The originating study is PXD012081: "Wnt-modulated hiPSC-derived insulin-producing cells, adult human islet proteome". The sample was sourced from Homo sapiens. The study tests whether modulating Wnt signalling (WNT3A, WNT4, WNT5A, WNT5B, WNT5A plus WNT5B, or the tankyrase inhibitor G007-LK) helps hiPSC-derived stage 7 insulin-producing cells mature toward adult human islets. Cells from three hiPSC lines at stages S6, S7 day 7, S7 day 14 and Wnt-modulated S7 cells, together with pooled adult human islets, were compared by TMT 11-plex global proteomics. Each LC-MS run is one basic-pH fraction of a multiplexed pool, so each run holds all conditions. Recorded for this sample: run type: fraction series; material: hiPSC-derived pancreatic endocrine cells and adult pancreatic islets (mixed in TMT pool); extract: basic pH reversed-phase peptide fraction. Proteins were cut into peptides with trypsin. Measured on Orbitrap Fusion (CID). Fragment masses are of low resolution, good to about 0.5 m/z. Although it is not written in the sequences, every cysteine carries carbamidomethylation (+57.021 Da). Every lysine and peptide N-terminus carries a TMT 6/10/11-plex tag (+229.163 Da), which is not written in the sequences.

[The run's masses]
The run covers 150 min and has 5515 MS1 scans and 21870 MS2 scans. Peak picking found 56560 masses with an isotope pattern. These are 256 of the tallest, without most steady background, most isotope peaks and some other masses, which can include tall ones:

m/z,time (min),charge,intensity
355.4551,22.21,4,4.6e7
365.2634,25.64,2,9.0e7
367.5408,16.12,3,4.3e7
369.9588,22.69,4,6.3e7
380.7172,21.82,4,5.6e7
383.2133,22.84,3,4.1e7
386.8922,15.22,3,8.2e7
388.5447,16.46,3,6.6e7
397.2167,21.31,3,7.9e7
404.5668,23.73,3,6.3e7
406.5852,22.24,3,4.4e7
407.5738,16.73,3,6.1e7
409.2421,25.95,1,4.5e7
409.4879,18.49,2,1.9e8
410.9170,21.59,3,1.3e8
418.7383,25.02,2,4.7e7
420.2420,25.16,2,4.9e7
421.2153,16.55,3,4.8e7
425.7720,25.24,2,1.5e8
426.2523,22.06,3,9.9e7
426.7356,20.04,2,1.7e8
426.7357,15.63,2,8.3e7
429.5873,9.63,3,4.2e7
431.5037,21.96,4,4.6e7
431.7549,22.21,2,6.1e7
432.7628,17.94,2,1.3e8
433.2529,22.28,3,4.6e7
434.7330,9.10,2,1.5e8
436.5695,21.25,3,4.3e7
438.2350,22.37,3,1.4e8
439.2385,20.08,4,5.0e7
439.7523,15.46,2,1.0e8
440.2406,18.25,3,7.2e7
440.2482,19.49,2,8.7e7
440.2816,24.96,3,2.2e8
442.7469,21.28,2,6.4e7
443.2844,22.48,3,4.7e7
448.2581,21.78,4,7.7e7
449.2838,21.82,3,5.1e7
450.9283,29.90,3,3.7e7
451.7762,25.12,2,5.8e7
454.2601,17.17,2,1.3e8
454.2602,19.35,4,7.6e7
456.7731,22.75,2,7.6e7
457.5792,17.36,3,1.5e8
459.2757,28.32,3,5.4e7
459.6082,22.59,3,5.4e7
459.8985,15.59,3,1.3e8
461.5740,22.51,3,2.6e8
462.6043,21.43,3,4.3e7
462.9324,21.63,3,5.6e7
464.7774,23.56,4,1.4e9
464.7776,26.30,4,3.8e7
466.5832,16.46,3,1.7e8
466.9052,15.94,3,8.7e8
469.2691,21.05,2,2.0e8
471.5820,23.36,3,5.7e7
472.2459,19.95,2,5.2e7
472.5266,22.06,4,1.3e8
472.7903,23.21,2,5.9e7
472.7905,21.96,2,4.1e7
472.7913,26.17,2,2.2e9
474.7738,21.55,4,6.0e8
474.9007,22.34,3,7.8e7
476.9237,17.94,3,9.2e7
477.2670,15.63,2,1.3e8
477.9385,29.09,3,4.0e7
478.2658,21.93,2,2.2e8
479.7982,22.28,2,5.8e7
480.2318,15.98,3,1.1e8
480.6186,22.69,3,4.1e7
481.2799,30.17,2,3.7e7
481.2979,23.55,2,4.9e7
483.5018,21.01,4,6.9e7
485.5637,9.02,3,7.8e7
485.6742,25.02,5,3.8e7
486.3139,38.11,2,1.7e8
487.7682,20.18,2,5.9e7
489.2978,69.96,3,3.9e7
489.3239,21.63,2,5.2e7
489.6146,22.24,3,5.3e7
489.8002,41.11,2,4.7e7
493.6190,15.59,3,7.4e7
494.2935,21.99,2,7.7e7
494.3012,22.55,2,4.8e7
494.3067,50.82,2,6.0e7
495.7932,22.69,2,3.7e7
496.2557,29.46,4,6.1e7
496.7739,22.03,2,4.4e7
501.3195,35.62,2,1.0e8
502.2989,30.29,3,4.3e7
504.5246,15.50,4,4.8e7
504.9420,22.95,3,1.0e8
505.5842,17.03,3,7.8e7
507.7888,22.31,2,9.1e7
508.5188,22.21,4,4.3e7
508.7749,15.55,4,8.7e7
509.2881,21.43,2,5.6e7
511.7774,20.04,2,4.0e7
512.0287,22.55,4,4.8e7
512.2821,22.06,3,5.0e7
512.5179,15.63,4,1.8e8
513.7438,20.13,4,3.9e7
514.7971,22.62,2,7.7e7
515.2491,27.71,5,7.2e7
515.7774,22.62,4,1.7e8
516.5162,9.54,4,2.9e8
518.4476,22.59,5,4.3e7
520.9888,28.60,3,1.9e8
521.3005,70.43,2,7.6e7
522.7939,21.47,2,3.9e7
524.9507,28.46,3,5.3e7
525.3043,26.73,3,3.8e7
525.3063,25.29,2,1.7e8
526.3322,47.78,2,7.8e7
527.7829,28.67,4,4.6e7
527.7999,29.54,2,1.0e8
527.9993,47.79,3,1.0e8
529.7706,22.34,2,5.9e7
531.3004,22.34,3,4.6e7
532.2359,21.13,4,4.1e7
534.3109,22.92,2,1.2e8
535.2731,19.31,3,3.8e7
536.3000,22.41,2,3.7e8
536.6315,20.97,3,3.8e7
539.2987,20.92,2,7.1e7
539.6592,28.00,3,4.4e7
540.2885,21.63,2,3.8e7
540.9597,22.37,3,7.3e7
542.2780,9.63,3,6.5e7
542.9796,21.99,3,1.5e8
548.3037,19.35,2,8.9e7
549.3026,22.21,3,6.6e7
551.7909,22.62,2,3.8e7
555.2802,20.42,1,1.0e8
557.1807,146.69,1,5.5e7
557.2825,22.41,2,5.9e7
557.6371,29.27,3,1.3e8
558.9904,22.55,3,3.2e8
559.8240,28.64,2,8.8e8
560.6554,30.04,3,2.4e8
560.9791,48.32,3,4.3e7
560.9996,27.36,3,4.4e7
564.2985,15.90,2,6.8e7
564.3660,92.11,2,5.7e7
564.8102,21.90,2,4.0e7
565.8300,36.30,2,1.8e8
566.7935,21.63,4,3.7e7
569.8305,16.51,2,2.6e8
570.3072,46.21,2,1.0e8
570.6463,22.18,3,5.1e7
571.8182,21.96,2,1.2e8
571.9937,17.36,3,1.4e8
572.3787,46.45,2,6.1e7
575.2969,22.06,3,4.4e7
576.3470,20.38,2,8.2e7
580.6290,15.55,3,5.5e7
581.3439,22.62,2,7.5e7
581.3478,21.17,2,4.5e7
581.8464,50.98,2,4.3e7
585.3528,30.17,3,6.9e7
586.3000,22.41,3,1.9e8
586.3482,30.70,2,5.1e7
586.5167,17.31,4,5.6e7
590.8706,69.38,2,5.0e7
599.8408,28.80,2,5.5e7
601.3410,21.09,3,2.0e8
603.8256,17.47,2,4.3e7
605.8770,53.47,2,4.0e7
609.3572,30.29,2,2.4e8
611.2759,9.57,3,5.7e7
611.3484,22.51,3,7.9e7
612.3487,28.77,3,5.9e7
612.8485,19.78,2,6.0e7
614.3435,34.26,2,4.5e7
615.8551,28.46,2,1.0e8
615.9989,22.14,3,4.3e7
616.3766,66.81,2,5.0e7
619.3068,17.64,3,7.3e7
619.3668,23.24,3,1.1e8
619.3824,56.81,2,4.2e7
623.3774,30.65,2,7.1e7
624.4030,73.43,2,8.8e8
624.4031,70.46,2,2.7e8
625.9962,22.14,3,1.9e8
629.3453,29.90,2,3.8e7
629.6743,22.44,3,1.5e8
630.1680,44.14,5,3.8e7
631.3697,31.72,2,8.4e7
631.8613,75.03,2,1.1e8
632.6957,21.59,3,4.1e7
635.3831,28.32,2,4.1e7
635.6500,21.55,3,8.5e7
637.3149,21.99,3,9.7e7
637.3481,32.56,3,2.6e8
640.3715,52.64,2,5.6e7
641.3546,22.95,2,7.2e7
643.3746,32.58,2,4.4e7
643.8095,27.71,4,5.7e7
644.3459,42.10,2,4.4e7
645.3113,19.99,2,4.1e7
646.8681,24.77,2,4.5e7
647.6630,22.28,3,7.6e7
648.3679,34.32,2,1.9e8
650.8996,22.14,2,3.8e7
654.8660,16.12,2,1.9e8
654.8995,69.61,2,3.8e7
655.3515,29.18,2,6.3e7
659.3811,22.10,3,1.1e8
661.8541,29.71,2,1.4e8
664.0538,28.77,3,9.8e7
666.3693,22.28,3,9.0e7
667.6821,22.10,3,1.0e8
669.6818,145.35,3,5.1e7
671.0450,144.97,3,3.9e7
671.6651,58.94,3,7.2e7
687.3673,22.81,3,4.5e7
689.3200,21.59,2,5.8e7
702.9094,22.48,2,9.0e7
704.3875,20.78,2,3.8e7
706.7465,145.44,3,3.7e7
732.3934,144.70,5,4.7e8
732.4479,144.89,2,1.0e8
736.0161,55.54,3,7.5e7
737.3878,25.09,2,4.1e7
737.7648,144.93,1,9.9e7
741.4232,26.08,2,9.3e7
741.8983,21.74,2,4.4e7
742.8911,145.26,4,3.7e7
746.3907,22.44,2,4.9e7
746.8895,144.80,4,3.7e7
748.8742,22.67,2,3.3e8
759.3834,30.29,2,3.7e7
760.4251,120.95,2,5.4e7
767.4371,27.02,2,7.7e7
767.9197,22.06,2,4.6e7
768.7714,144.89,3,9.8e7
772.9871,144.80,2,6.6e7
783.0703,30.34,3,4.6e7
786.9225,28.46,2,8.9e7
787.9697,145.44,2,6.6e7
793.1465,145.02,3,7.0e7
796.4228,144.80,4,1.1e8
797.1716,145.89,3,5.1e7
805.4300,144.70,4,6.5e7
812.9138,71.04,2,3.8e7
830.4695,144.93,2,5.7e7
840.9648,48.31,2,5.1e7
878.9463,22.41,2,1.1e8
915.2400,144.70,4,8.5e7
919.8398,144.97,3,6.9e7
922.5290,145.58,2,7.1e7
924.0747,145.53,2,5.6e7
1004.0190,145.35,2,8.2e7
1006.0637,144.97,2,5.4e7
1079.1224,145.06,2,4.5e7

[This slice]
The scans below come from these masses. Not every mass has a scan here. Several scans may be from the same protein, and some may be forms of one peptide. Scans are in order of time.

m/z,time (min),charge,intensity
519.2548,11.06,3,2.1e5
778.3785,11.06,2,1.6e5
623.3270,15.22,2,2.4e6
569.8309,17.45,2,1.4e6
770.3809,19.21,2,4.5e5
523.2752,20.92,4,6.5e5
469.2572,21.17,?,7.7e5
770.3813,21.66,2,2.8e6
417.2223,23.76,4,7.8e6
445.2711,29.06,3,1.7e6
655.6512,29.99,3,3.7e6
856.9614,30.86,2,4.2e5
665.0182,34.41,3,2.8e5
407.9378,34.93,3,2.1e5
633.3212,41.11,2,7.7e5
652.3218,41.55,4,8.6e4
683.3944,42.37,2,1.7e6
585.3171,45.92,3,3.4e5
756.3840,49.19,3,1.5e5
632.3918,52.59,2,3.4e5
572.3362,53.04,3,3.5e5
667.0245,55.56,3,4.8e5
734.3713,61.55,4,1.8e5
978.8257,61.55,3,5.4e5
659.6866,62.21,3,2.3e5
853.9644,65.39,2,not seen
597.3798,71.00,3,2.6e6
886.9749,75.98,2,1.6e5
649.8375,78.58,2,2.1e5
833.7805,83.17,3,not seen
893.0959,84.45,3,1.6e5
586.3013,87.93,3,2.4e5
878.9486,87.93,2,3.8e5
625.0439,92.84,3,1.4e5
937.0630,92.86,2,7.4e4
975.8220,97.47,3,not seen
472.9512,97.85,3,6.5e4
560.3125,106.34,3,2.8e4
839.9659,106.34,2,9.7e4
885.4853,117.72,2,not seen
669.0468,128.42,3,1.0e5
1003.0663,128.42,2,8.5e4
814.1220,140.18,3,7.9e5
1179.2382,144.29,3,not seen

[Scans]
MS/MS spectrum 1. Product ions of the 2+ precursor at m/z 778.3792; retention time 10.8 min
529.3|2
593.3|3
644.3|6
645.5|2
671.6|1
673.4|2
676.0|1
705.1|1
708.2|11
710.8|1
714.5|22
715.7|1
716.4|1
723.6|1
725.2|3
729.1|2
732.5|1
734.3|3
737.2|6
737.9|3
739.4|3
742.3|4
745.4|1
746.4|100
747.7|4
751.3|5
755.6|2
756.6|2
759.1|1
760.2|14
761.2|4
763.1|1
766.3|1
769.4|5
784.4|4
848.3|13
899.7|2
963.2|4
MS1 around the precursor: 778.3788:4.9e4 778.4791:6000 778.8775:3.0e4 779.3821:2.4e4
Possible identities:
  M[Oxidation]TDDPM[Oxidation]NNK	probable, 90%
What each peak is: {"848.3": "y5", "708.2": "b4", "751.3": "y4", "769.4": "prec-18^2+", "593.3": "b3", "734.3": "y4-17"}

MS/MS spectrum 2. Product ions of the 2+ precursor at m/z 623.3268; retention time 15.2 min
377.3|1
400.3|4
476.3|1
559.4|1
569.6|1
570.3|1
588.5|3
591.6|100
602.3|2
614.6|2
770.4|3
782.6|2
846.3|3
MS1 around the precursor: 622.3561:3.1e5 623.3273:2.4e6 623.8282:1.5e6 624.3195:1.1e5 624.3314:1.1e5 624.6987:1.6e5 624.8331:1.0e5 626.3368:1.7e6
Possible identities:
  M[Oxidation]VPGSEGPAR	probable, 90%
What each peak is: {"400.3": "y4", "770.4": "y8", "846.3": "b6", "614.6": "prec-18^2+", "476.3": "b2", "377.3": "b1"}

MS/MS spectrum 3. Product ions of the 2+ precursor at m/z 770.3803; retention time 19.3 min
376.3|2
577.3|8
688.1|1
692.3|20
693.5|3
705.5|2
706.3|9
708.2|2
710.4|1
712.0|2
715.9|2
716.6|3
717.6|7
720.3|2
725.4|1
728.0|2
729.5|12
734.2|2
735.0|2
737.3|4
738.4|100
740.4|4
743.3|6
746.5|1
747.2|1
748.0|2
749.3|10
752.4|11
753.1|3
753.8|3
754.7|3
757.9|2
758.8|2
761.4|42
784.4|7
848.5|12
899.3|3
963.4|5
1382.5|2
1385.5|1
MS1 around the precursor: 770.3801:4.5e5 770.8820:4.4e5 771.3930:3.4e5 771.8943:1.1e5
Relative to scan 1, this peptide measures about 16.00 Da lighter. Recurring here: that scan's y5. Moved by the same mass: that scan's b3 to 577.3, b4 to 692.3.
Possible identities:
  MTDDPM[Oxidation]NNK	probable, 90%
What each peak is: {"761.4": "prec-18^2+", "692.3": "b4", "848.5": "y5", "577.3": "b3", "963.4": "y6"}

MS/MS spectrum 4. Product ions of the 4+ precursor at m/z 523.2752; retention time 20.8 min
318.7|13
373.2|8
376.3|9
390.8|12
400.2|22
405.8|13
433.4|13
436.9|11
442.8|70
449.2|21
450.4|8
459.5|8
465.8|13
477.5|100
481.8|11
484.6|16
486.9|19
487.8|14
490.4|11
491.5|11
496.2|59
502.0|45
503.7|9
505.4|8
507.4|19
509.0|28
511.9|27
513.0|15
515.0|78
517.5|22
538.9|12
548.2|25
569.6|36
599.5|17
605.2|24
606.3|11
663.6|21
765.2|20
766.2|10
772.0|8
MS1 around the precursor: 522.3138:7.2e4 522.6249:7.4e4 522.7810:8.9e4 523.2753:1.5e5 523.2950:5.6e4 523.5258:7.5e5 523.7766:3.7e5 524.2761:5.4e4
Possible identities:
  HTGAKPFQCGVCNR	probable, 90%
What each peak is: {"477.5": "b5^2+", "515.0": "b10^3+", "442.8": "b8^3+", "496.2": "b9^3+", "569.6": "y9^2+", "548.2": "y4", "605.2": "y5", "449.2": "y3", "663.6": "b8^2+", "765.2": "y6", "599.5": "b7^2+", "606.3": "y5 isotope", "766.2": "y6 isotope", "772.0": "b10^2+"}

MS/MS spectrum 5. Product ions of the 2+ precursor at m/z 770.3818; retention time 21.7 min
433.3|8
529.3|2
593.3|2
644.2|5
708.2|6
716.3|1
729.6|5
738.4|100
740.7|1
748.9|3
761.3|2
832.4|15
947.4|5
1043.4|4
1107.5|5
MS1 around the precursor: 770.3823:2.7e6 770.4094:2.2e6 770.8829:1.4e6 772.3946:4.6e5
Against scan 1, this peptide measures about 15.99 Da lighter. Shared peaks include that scan's b3 and b4. Shifted by that mass: that scan's y5 to 832.4.
Possible identities:
  M[Oxidation]TDDPMNNK	probable, 90%
What each peak is: {"832.4": "y5", "708.2": "b4", "947.4": "y6", "593.3": "b3"}

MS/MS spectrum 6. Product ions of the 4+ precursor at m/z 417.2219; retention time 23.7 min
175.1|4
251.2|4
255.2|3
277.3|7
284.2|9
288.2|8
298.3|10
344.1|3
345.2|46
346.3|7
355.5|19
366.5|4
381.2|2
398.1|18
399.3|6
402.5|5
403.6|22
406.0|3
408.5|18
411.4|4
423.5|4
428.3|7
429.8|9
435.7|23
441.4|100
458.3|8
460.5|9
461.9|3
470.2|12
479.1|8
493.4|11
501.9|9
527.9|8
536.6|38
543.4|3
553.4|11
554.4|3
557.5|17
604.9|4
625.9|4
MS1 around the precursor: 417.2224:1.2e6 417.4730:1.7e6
Possible identities:
  DLHDQFQHQLR	confident, 99%
What each peak is: {"441.4": "y10^3+", "345.2": "b1", "536.6": "y8^2+", "403.6": "y9^3+", "557.5": "b7^2+", "553.4": "y4", "493.4": "b6^2+", "298.3": "b3^2+", "460.5": "b9^3+", "288.2": "y2", "479.1": "y7^2+", "458.3": "b2", "175.1": "y1", "604.9": "y9^2+", "625.9": "b8^2+", "554.4": "y4 isotope"}

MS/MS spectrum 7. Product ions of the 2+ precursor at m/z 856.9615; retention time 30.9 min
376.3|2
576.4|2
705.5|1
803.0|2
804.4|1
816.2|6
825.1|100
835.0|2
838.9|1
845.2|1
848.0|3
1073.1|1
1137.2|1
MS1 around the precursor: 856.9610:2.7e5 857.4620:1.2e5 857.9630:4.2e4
Possible identities:
  ETTNSM[Oxidation]VESIK	probable, 90%
What each peak is: {"848.0": "prec-18^2+", "576.4": "y3", "376.3": "y1", "705.5": "y4"}

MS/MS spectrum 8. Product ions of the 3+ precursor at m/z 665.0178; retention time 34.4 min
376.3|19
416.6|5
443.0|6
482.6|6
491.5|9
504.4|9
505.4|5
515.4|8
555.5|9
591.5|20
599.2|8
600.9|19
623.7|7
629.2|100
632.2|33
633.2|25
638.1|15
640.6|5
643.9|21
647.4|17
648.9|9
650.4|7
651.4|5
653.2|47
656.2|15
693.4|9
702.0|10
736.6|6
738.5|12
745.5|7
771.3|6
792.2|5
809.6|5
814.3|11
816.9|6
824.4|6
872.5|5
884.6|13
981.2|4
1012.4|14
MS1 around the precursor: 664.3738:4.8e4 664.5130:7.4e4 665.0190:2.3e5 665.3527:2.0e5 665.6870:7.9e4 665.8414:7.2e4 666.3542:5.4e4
Possible identities:
  QQIDGLQNEM[Oxidation]SQK	confident, 99%
What each peak is: {"591.5": "y3", "376.3": "y1", "884.6": "b6", "738.5": "y4", "702.0": "b10^2+", "504.4": "y2", "491.5": "y6^2+", "555.5": "y7^2+", "736.6": "b11-18^2+", "443.0": "b6^2+", "640.6": "y9^2+"}

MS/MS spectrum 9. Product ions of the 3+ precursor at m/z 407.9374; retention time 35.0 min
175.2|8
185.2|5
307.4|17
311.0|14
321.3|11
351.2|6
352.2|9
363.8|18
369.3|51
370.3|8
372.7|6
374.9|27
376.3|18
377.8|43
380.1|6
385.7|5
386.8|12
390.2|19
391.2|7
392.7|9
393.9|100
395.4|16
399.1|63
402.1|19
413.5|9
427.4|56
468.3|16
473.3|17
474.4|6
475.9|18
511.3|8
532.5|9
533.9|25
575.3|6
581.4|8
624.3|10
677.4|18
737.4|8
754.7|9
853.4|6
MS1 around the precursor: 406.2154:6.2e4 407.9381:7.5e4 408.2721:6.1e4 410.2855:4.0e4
Possible identities:
  RAALLVPPR	confident, 99%
What each peak is: {"427.4": "b6^2+", "369.3": "y3", "377.8": "b5^2+", "402.1": "prec-18^3+", "475.9": "b7^2+", "468.3": "y4", "321.3": "b4^2+", "352.2": "y3-17", "754.7": "b5", "175.2": "y1", "370.3": "y3 isotope", "511.3": "b3-17", "581.4": "y5", "351.2": "y3-18", "853.4": "b6", "185.2": "y3^2+"}

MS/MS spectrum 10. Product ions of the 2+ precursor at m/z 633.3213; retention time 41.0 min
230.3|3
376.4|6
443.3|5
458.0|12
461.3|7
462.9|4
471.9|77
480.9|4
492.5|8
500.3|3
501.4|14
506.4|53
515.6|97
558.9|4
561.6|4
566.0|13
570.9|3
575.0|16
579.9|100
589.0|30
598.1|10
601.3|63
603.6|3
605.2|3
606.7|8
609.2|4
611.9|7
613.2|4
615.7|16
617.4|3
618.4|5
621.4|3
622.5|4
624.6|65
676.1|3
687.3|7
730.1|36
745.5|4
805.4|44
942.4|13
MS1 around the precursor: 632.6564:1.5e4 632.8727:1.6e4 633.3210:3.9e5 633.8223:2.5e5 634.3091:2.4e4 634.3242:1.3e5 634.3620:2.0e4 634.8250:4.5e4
Possible identities:
  VSYPEHSFA	probable, 95%
What each peak is: {"515.6": "b7^2+", "471.9": "b6^2+", "624.6": "prec-18^2+", "805.4": "b5", "589.0": "b8^2+", "942.4": "b6", "687.3": "y6", "461.3": "y4", "443.3": "y4-18"}

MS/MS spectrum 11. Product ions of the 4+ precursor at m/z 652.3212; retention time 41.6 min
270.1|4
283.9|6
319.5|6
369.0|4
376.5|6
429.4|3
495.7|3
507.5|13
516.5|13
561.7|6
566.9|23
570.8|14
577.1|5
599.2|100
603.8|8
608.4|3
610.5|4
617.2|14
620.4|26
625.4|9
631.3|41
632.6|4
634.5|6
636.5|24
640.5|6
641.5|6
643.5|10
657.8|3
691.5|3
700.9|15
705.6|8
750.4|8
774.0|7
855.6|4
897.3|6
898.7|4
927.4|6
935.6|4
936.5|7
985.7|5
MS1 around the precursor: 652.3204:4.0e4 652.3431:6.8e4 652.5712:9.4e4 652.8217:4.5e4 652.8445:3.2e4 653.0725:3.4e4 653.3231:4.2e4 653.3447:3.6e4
Possible identities:
  QAHAVCQQEQHYFNEMK	confident, 99%
What each peak is: {"599.2": "y7^2+", "620.4": "b4-17", "636.5": "y3", "700.9": "b15^3+", "570.8": "b12^3+", "516.5": "b11^3+", "507.5": "y2", "705.6": "b10^2+", "750.4": "y4", "774.0": "b11^2+", "641.5": "b9^2+", "376.5": "y1", "283.9": "b3^2+", "985.7": "y13^2+", "577.1": "b8^2+", "369.0": "b5^2+", "855.6": "b12^2+", "429.4": "b2"}

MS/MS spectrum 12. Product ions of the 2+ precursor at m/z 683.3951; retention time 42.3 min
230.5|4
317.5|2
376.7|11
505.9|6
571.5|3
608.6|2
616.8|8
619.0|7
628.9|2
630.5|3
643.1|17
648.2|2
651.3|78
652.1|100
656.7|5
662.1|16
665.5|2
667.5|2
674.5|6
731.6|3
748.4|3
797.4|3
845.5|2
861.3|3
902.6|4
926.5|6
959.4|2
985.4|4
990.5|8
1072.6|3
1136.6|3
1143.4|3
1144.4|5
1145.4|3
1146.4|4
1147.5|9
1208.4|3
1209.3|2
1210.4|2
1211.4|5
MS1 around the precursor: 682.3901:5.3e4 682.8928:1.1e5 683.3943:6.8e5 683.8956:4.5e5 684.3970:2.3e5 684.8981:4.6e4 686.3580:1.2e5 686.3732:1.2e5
Possible identities:
  SM[Oxidation]GNLLEK	probable, 90%
What each peak is: {"376.7": "y1", "990.5": "b7", "674.5": "prec-18^2+", "902.6": "y6", "731.6": "y4", "748.4": "b5"}

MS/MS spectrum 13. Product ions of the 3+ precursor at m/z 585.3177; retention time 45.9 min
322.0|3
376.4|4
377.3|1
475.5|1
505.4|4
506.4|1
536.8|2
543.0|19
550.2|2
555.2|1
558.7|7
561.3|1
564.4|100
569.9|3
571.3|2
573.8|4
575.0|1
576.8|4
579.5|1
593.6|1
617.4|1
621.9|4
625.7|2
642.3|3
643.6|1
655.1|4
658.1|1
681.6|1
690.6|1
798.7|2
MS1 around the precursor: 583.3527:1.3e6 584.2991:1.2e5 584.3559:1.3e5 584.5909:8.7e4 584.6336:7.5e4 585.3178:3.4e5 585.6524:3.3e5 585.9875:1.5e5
Possible identities:
  ALM[Oxidation]LAM[Oxidation]GYHEK	probable, 90%
What each peak is: {"376.4": "y1", "642.3": "y3", "322.0": "y3^2+", "377.3": "y1 isotope"}

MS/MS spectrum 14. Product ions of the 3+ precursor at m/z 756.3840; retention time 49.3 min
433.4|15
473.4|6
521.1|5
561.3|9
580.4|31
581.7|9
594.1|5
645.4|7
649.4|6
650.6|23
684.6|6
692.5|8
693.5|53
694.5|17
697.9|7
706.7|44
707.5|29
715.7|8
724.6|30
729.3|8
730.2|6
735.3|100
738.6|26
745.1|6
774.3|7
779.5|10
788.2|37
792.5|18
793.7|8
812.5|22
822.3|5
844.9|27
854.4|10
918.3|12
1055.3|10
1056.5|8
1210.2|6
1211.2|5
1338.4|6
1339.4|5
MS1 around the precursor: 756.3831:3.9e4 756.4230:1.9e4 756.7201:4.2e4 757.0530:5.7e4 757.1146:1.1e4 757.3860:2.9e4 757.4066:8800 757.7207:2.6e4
Possible identities:
  ESDAM[Oxidation]STQDQHVLFGK	confident, 99%
What each peak is: {"693.5": "y4", "788.2": "b12^2+", "580.4": "y3", "844.9": "b13^2+ or y13-18^2+", "738.6": "b11^2+", "792.5": "y5", "694.5": "y4 isotope", "433.4": "y2", "918.3": "b14^2+", "854.4": "y13^2+", "561.3": "b3", "729.3": "b11-18^2+", "692.5": "y10-18^2+", "745.1": "y11^2+", "1338.4": "b10", "1339.4": "b10 isotope"}

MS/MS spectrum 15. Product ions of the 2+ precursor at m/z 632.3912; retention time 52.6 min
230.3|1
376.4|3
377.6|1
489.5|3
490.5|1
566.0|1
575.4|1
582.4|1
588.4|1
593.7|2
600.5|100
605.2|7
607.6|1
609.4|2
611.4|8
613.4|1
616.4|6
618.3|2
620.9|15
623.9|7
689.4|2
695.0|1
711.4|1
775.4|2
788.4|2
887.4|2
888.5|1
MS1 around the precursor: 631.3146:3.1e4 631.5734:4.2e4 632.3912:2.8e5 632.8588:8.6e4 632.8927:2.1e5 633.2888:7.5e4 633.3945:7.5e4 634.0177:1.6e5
Possible identities:
  M[Oxidation]VVAELK	confident, 99%
What each peak is: {"600.5": "y3-18", "376.4": "y1", "489.5": "y2", "689.4": "y4", "490.5": "y2 isotope"}

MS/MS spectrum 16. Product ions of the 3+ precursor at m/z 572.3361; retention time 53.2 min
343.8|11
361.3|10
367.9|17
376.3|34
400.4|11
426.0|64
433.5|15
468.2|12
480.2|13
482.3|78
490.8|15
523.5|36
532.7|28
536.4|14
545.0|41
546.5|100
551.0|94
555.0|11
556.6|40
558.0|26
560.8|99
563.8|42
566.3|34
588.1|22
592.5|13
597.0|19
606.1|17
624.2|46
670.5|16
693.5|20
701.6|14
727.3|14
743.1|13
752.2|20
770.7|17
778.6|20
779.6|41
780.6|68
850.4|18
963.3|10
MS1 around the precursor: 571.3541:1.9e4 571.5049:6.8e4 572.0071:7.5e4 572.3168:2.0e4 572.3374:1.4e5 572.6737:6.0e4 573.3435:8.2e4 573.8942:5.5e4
Possible identities:
  IHQLELQTM[Oxidation]K	confident, 99%
What each peak is: {"546.5": "b7^2+", "482.3": "b6^2+", "426.0": "b5^2+", "624.2": "y3", "523.5": "y2", "566.3": "prec-18^3+", "376.3": "y1", "752.2": "y4", "597.0": "b8^2+", "850.4": "b5", "670.5": "b9^2+", "433.5": "y5^2+", "480.2": "b2", "361.3": "b4^2+"}

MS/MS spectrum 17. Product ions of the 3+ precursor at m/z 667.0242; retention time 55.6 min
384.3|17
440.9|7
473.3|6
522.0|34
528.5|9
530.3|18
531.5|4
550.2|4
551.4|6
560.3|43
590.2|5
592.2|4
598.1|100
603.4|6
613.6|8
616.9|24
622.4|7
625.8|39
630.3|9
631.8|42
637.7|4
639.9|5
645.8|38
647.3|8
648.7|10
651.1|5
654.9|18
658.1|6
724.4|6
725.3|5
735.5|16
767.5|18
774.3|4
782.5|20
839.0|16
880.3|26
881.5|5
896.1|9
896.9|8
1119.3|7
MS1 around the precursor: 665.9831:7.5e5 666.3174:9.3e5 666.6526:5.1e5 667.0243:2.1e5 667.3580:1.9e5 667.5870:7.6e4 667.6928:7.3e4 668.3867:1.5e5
Possible identities:
  GETIHIPTM[Oxidation]EN[Deamidated]GPK	probable, 95%
What each peak is: {"560.3": "y8^2+", "880.3": "b6", "616.9": "y9^2+", "530.3": "y3", "767.5": "b5", "384.3": "b5^2+", "735.5": "b11^2+", "630.3": "b4", "613.6": "b9^2+", "440.9": "b6^2+", "473.3": "y2", "551.4": "y8-18^2+", "531.5": "y3 isotope", "774.3": "y5"}

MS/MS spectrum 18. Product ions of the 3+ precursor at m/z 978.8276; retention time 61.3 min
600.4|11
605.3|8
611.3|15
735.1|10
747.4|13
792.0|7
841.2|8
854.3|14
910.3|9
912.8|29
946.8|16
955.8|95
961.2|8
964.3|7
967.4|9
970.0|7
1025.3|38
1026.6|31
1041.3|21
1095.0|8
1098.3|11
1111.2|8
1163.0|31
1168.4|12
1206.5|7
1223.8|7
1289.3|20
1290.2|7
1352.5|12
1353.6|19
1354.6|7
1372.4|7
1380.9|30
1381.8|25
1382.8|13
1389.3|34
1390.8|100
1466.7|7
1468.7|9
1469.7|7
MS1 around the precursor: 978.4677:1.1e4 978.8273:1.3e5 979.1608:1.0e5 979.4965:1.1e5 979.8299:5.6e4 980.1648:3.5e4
Possible identities:
  QNQFYDTQVIKQENESGYER	confident, 99%
What each peak is: {"955.8": "y14^2+", "1025.3": "b6", "1163.0": "b15^2+", "1380.9": "b19^2+", "912.8": "b11^2+", "1041.3": "b13^2+", "1289.3": "y19^2+", "1353.6": "b9", "611.3": "y5", "854.3": "y7", "747.4": "b4", "1168.4": "y17^2+", "1098.3": "b14^2+", "600.4": "b3", "735.1": "y10^2+", "967.4": "b12-18^2+", "910.3": "b5", "1468.7": "y10", "841.2": "y12^2+", "1095.0": "y16^2+", "1111.2": "y9", "1469.7": "y10 isotope", "1466.7": "b10", "1354.6": "b9 isotope", "1206.5": "b16^2+"}

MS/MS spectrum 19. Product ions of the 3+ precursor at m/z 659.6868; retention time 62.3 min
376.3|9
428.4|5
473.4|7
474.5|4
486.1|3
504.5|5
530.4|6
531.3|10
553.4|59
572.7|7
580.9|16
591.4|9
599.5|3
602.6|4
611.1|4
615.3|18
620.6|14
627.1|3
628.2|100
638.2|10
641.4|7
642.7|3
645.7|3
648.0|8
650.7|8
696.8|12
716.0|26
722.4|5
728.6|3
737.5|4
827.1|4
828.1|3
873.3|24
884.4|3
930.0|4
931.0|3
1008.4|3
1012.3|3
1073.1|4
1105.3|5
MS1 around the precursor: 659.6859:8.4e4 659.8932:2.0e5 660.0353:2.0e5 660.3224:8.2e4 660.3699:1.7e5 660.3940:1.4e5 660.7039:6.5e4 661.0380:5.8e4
Against scan 8, this peptide measures about 15.99 Da lighter. Shared peaks include that scan's b6, y1, y2 and y3. Shifted by that mass: scan 8's y4 to 722.4.
Possible identities:
  QQIDGLQNEMSQK	probable, 90%
What each peak is: {"628.2": "b9^2+", "591.4": "y3", "376.3": "y1", "722.4": "y4", "504.5": "y2", "599.5": "b3", "884.4": "b6"}

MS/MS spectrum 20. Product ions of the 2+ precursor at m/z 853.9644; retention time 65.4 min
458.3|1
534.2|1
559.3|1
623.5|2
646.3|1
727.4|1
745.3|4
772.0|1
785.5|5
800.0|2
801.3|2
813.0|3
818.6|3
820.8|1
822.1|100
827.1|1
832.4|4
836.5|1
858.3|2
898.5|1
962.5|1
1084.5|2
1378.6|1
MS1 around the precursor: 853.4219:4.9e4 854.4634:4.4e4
Possible identities:
  VESTVIPESTIM[Oxidation]R	probable, 90%
What each peak is: {"832.4": "y7-17", "745.3": "b5", "858.3": "b6", "1084.5": "b8"}

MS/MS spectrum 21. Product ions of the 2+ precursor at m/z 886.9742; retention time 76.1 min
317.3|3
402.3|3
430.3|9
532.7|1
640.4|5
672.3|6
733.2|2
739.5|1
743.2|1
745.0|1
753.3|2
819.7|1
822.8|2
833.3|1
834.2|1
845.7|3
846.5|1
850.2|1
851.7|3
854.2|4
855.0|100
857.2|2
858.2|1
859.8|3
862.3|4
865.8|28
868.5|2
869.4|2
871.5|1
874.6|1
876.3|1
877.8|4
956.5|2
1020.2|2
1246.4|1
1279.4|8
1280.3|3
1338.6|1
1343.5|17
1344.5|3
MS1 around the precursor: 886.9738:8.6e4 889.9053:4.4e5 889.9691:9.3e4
Possible identities:
  SIPPEGLAQSELM[Oxidation]R	probable, 90%
What each peak is: {"1343.5": "y12", "430.3": "b2", "672.3": "y12^2+", "877.8": "prec-18^2+", "1344.5": "y12 isotope", "317.3": "b1", "402.3": "a2", "753.3": "b5", "1338.6": "b11"}

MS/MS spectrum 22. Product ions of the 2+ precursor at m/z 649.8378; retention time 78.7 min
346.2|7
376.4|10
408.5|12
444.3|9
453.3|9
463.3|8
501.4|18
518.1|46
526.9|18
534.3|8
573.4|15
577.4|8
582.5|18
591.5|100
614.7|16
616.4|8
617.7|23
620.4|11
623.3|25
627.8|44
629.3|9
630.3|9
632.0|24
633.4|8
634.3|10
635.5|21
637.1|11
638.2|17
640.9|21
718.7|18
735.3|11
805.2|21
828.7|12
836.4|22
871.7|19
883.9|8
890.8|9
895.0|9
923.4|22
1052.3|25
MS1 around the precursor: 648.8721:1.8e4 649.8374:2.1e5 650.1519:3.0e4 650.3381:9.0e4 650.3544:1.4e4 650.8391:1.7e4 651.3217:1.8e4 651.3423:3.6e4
Possible identities:
  VTAFSTSEEV	confident, 99%
What each peak is: {"923.4": "b7", "836.4": "b6", "640.9": "prec-18^2+", "501.4": "b3", "735.3": "b5", "630.3": "b4-18", "463.3": "y4", "633.4": "y6-18"}

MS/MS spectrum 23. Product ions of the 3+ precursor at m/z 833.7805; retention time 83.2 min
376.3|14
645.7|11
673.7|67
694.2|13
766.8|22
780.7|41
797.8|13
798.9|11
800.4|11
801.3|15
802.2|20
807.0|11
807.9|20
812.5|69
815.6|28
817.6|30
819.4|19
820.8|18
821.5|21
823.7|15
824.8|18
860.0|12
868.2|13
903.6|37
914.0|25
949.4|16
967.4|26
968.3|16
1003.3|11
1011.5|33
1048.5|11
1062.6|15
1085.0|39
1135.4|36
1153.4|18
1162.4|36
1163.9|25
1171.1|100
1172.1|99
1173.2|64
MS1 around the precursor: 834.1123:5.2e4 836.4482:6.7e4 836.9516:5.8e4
Possible identities:
  TFSESSVWSQQSSRPSLK	confident, 99%
What each peak is: {"673.7": "y10^2+", "1085.0": "y17^2+", "903.6": "y14^2+", "1135.4": "b8-18", "1011.5": "y16^2+", "967.4": "b7", "914.0": "b14^2+", "766.8": "y11^2+", "1153.4": "b8", "949.4": "b7-18", "1062.6": "b17^2+", "376.3": "y1", "868.2": "b6", "694.2": "b4", "860.0": "y13^2+", "645.7": "y15^3+"}

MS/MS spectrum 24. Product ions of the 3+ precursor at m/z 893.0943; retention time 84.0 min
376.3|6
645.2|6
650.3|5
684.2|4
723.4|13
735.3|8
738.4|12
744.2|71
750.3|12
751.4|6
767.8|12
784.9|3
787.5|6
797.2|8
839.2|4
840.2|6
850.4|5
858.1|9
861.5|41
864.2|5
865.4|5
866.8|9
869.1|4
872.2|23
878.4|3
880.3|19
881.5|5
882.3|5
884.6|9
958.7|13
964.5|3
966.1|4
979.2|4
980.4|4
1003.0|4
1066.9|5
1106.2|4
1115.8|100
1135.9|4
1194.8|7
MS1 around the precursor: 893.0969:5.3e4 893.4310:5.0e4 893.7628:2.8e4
Possible identities: no peptide assigned

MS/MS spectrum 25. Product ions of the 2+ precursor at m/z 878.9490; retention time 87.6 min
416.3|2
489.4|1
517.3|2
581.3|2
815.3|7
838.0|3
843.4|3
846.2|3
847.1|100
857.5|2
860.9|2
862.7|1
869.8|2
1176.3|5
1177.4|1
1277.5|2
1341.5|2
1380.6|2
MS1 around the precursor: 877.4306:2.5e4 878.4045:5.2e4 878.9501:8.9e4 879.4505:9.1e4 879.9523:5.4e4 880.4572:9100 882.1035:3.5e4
Possible identities:
  M[Oxidation]GFPATTFQDIQR	probable, 90%
What each peak is: {"1176.3": "y10", "581.3": "b3", "1341.5": "b10", "1177.4": "y10 isotope"}

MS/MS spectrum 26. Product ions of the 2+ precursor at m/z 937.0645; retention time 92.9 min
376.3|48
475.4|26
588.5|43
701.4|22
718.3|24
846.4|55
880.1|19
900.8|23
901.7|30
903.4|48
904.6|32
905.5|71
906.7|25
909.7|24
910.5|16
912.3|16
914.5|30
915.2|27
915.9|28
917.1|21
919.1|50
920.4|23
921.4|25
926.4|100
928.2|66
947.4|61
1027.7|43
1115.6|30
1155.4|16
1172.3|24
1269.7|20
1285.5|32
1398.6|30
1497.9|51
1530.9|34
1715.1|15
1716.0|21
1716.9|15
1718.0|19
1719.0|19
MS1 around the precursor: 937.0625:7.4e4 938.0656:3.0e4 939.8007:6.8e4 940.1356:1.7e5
Possible identities:
  ISSSNQTPQILVK	confident, 99%
What each peak is: {"926.4": "y6", "928.2": "prec-18^2+", "947.4": "b7", "846.4": "b6", "1497.9": "b12", "376.3": "y1", "588.5": "y3", "1027.7": "y7", "1530.9": "y12", "1285.5": "b10", "1398.6": "b11", "475.4": "y2", "909.7": "y6-17", "718.3": "b5", "701.4": "y4 or b5-17", "1269.7": "y9", "1155.4": "b9-17 or y8"}

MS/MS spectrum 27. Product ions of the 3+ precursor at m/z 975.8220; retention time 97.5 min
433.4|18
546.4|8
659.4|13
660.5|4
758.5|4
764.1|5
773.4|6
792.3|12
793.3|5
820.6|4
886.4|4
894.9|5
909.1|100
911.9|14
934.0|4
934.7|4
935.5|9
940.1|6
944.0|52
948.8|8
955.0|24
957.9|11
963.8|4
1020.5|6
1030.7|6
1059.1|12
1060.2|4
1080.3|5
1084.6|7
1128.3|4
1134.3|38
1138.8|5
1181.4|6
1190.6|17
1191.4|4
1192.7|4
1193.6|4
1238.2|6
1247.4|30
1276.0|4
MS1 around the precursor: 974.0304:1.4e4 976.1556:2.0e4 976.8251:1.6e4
Possible identities: not identified

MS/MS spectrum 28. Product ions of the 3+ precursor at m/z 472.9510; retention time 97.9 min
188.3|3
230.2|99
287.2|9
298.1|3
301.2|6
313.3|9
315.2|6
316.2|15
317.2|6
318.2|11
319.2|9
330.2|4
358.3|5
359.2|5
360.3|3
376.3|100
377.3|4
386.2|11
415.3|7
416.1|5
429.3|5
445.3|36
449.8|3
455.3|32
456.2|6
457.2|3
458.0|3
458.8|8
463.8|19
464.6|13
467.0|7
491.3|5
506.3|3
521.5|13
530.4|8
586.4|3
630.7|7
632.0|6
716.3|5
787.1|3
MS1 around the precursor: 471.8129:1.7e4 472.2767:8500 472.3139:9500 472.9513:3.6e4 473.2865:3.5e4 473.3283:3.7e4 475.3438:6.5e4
Possible identities:
  RFVFFDK	probable, 90%
What each peak is: {"376.3": "y1", "455.3": "b5-18^2+ or b5-17^2+", "463.8": "b5^2+", "521.5": "b6^2+", "386.2": "b1", "359.2": "y1-17", "491.3": "y2", "377.3": "y1 isotope"}

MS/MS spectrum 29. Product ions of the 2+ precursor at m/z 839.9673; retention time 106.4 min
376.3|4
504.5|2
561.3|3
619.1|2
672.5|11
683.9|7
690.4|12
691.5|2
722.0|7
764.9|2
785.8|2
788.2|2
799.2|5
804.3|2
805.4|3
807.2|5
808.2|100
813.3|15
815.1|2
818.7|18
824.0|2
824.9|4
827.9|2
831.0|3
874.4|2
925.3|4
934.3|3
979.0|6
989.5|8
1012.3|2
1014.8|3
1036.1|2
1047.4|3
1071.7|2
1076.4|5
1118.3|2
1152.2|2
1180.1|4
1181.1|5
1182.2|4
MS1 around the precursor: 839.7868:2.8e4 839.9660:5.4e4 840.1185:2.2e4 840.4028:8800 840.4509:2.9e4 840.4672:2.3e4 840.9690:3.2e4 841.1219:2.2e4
Possible identities:
  AM[Oxidation]LAIEDWQK	probable, 90%
What each peak is: {"690.4": "y3", "672.5": "y3-18", "989.5": "b7", "376.3": "y1", "831.0": "prec-18^2+", "805.4": "y4", "561.3": "b3", "691.5": "y3 isotope", "874.4": "b6"}

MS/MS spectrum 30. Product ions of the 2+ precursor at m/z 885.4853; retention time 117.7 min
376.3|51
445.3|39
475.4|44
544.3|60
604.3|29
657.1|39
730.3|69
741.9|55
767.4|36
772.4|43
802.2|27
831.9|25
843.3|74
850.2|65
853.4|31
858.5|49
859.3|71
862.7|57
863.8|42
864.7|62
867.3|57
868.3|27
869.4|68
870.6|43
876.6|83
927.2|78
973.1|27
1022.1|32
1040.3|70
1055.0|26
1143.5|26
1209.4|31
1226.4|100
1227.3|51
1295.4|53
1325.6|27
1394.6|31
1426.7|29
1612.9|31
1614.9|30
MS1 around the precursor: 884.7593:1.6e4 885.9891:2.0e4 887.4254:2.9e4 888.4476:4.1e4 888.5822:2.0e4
Possible identities:
  NTVWLCYEVK	confident, 99%
What each peak is: {"1226.4": "y7", "876.6": "prec-18^2+", "927.2": "y5", "843.3": "b5", "1040.3": "y6", "730.3": "b4", "544.3": "b3", "1295.4": "b8", "376.3": "y1", "1227.3": "y7 isotope", "475.4": "y2", "445.3": "b2", "767.4": "y4", "1394.6": "b9", "1426.7": "y9", "604.3": "y3", "1325.6": "y8"}

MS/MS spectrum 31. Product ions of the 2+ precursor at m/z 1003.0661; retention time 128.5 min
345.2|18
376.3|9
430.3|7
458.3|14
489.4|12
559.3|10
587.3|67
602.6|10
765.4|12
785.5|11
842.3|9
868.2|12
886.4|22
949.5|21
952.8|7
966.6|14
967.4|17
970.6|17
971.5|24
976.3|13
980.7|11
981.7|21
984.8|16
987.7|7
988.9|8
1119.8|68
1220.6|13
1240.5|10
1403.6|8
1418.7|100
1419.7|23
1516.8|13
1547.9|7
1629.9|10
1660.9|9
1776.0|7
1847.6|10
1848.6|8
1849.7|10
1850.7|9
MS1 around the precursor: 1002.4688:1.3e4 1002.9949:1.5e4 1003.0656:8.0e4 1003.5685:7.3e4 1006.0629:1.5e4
Possible identities:
  DLEPTTPQEYILK	confident, 99%
What each peak is: {"1418.7": "y10", "1119.8": "y7", "587.3": "b3", "1419.7": "y10 isotope", "886.4": "b6", "345.2": "b1", "458.3": "b2", "1220.6": "y8", "1516.8": "b11", "765.4": "y4", "489.4": "y2", "785.5": "b5", "602.6": "y3", "559.3": "a3", "1629.9": "b12", "1240.5": "b9", "1660.9": "y12", "376.3": "y1", "1403.6": "b10", "1547.9": "y11", "430.3": "a2"}

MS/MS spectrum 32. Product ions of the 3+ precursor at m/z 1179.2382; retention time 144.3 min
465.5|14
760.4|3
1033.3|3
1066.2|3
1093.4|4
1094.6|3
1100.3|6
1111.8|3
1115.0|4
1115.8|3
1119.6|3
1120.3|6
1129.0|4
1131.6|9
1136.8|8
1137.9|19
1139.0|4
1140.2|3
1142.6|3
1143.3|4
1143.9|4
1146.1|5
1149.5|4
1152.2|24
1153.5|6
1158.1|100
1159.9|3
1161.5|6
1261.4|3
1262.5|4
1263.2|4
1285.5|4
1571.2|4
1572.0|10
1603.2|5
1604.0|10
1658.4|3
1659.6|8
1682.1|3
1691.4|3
Possible identities:
  TPYTM[Oxidation]SYGDSLYYNNAYGALDAYYKR with an M+1 precursor	unlikely, 30%
What each peak is: {"1137.9": "y17^2+", "465.5": "y5^2+", "1285.5": "y9", "760.4": "y11^2+", "1261.4": "b9"}

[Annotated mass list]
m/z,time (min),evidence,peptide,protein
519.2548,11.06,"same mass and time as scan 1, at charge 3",M[Oxidation]TDDPM[Oxidation]NNK,VAV2
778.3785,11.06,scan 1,M[Oxidation]TDDPM[Oxidation]NNK,VAV2
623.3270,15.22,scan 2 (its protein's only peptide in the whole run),M[Oxidation]VPGSEGPAR,MED25 (rests on one peptide)
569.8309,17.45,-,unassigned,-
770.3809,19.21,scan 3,MTDDPM[Oxidation]NNK,VAV2
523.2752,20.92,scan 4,HTGAKPFQCGVCNR,KLF5
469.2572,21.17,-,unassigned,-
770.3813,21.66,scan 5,M[Oxidation]TDDPMNNK,VAV2
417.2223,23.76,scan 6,DLHDQFQHQLR,VPS11
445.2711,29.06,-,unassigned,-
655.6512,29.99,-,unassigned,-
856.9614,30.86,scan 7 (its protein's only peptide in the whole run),ETTNSM[Oxidation]VESIK,OSBPL9 (rests on one peptide)
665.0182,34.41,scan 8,QQIDGLQNEM[Oxidation]SQK,AKAP9
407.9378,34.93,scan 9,RAALLVPPR,PKP2
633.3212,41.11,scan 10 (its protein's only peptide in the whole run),VSYPEHSFA,PIP4P2 (rests on one peptide)
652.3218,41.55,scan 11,QAHAVCQQEQHYFNEMK,AKAP9
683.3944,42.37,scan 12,SM[Oxidation]GNLLEK,PKP2
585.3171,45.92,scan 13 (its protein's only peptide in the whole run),ALM[Oxidation]LAM[Oxidation]GYHEK,NUB1 (rests on one peptide)
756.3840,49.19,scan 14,ESDAM[Oxidation]STQDQHVLFGK,AKAP9
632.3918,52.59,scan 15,M[Oxidation]VVAELK,AKAP9
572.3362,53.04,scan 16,IHQLELQTM[Oxidation]K,AKAP9
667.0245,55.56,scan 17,GETIHIPTM[Oxidation]EN[Deamidated]GPK,BCAT1
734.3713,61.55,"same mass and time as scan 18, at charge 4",QNQFYDTQVIKQENESGYER,HNRNPUL1
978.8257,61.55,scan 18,QNQFYDTQVIKQENESGYER,HNRNPUL1
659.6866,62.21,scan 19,QQIDGLQNEMSQK,AKAP9
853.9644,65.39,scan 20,VESTVIPESTIM[Oxidation]R,AKAP9
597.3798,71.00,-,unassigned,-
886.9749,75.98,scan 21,SIPPEGLAQSELM[Oxidation]R,FARSA
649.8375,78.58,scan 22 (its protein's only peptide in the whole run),VTAFSTSEEV,MACC1 (rests on one peptide)
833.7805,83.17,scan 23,TFSESSVWSQQSSRPSLK,ABCC4
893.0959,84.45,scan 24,unassigned,-
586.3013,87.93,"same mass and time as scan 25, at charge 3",M[Oxidation]GFPATTFQDIQR,COG4
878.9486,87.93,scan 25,M[Oxidation]GFPATTFQDIQR,COG4
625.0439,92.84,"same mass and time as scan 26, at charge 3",ISSSNQTPQILVK,AKAP9
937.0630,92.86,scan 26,ISSSNQTPQILVK,AKAP9
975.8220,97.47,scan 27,unassigned,-
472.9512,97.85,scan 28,RFVFFDK,VPS11
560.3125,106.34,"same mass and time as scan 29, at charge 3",AM[Oxidation]LAIEDWQK,EHBP1 (or a close relative)
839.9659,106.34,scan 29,AM[Oxidation]LAIEDWQK,EHBP1 (or a close relative)
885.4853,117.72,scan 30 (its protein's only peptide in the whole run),NTVWLCYEVK,APOBEC3F (or a close relative) (rests on one peptide)
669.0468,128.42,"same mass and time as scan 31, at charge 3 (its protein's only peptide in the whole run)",DLEPTTPQEYILK,IFT56 (rests on one peptide)
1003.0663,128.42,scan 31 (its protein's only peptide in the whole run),DLEPTTPQEYILK,IFT56 (rests on one peptide)
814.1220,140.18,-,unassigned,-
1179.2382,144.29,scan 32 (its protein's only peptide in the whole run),TPYTM[Oxidation]SYGDSLYYNNAYGALDAYYKR with an M+1 precursor (only a guess),"RBM4, if the peptide is right (rests on one peptide)"

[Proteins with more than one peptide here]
- Scans 6 and 28: 2 peptides of Vacuolar protein sorting-associated protein 11 homolog (VPS11, Q9H270). These scans cover residues 9-15 and 879-889 of its 941 residues.
- Scans 8, 11, 14, 15, 16, 19, 20 and 26: 7 peptides of A-kinase anchor protein 9 (AKAP9, Q99996). These scans cover residues 73-85, 665-677, 1164-1173, 1476-1492, 2267-2282, 2788-2800 and 3159-3165 of its 3907 residues.
- Scans 9 and 12: 2 peptides of Plakophilin-2 (PKP2, Q99959). These scans cover residues 185-193 and 251-258 of its 881 residues.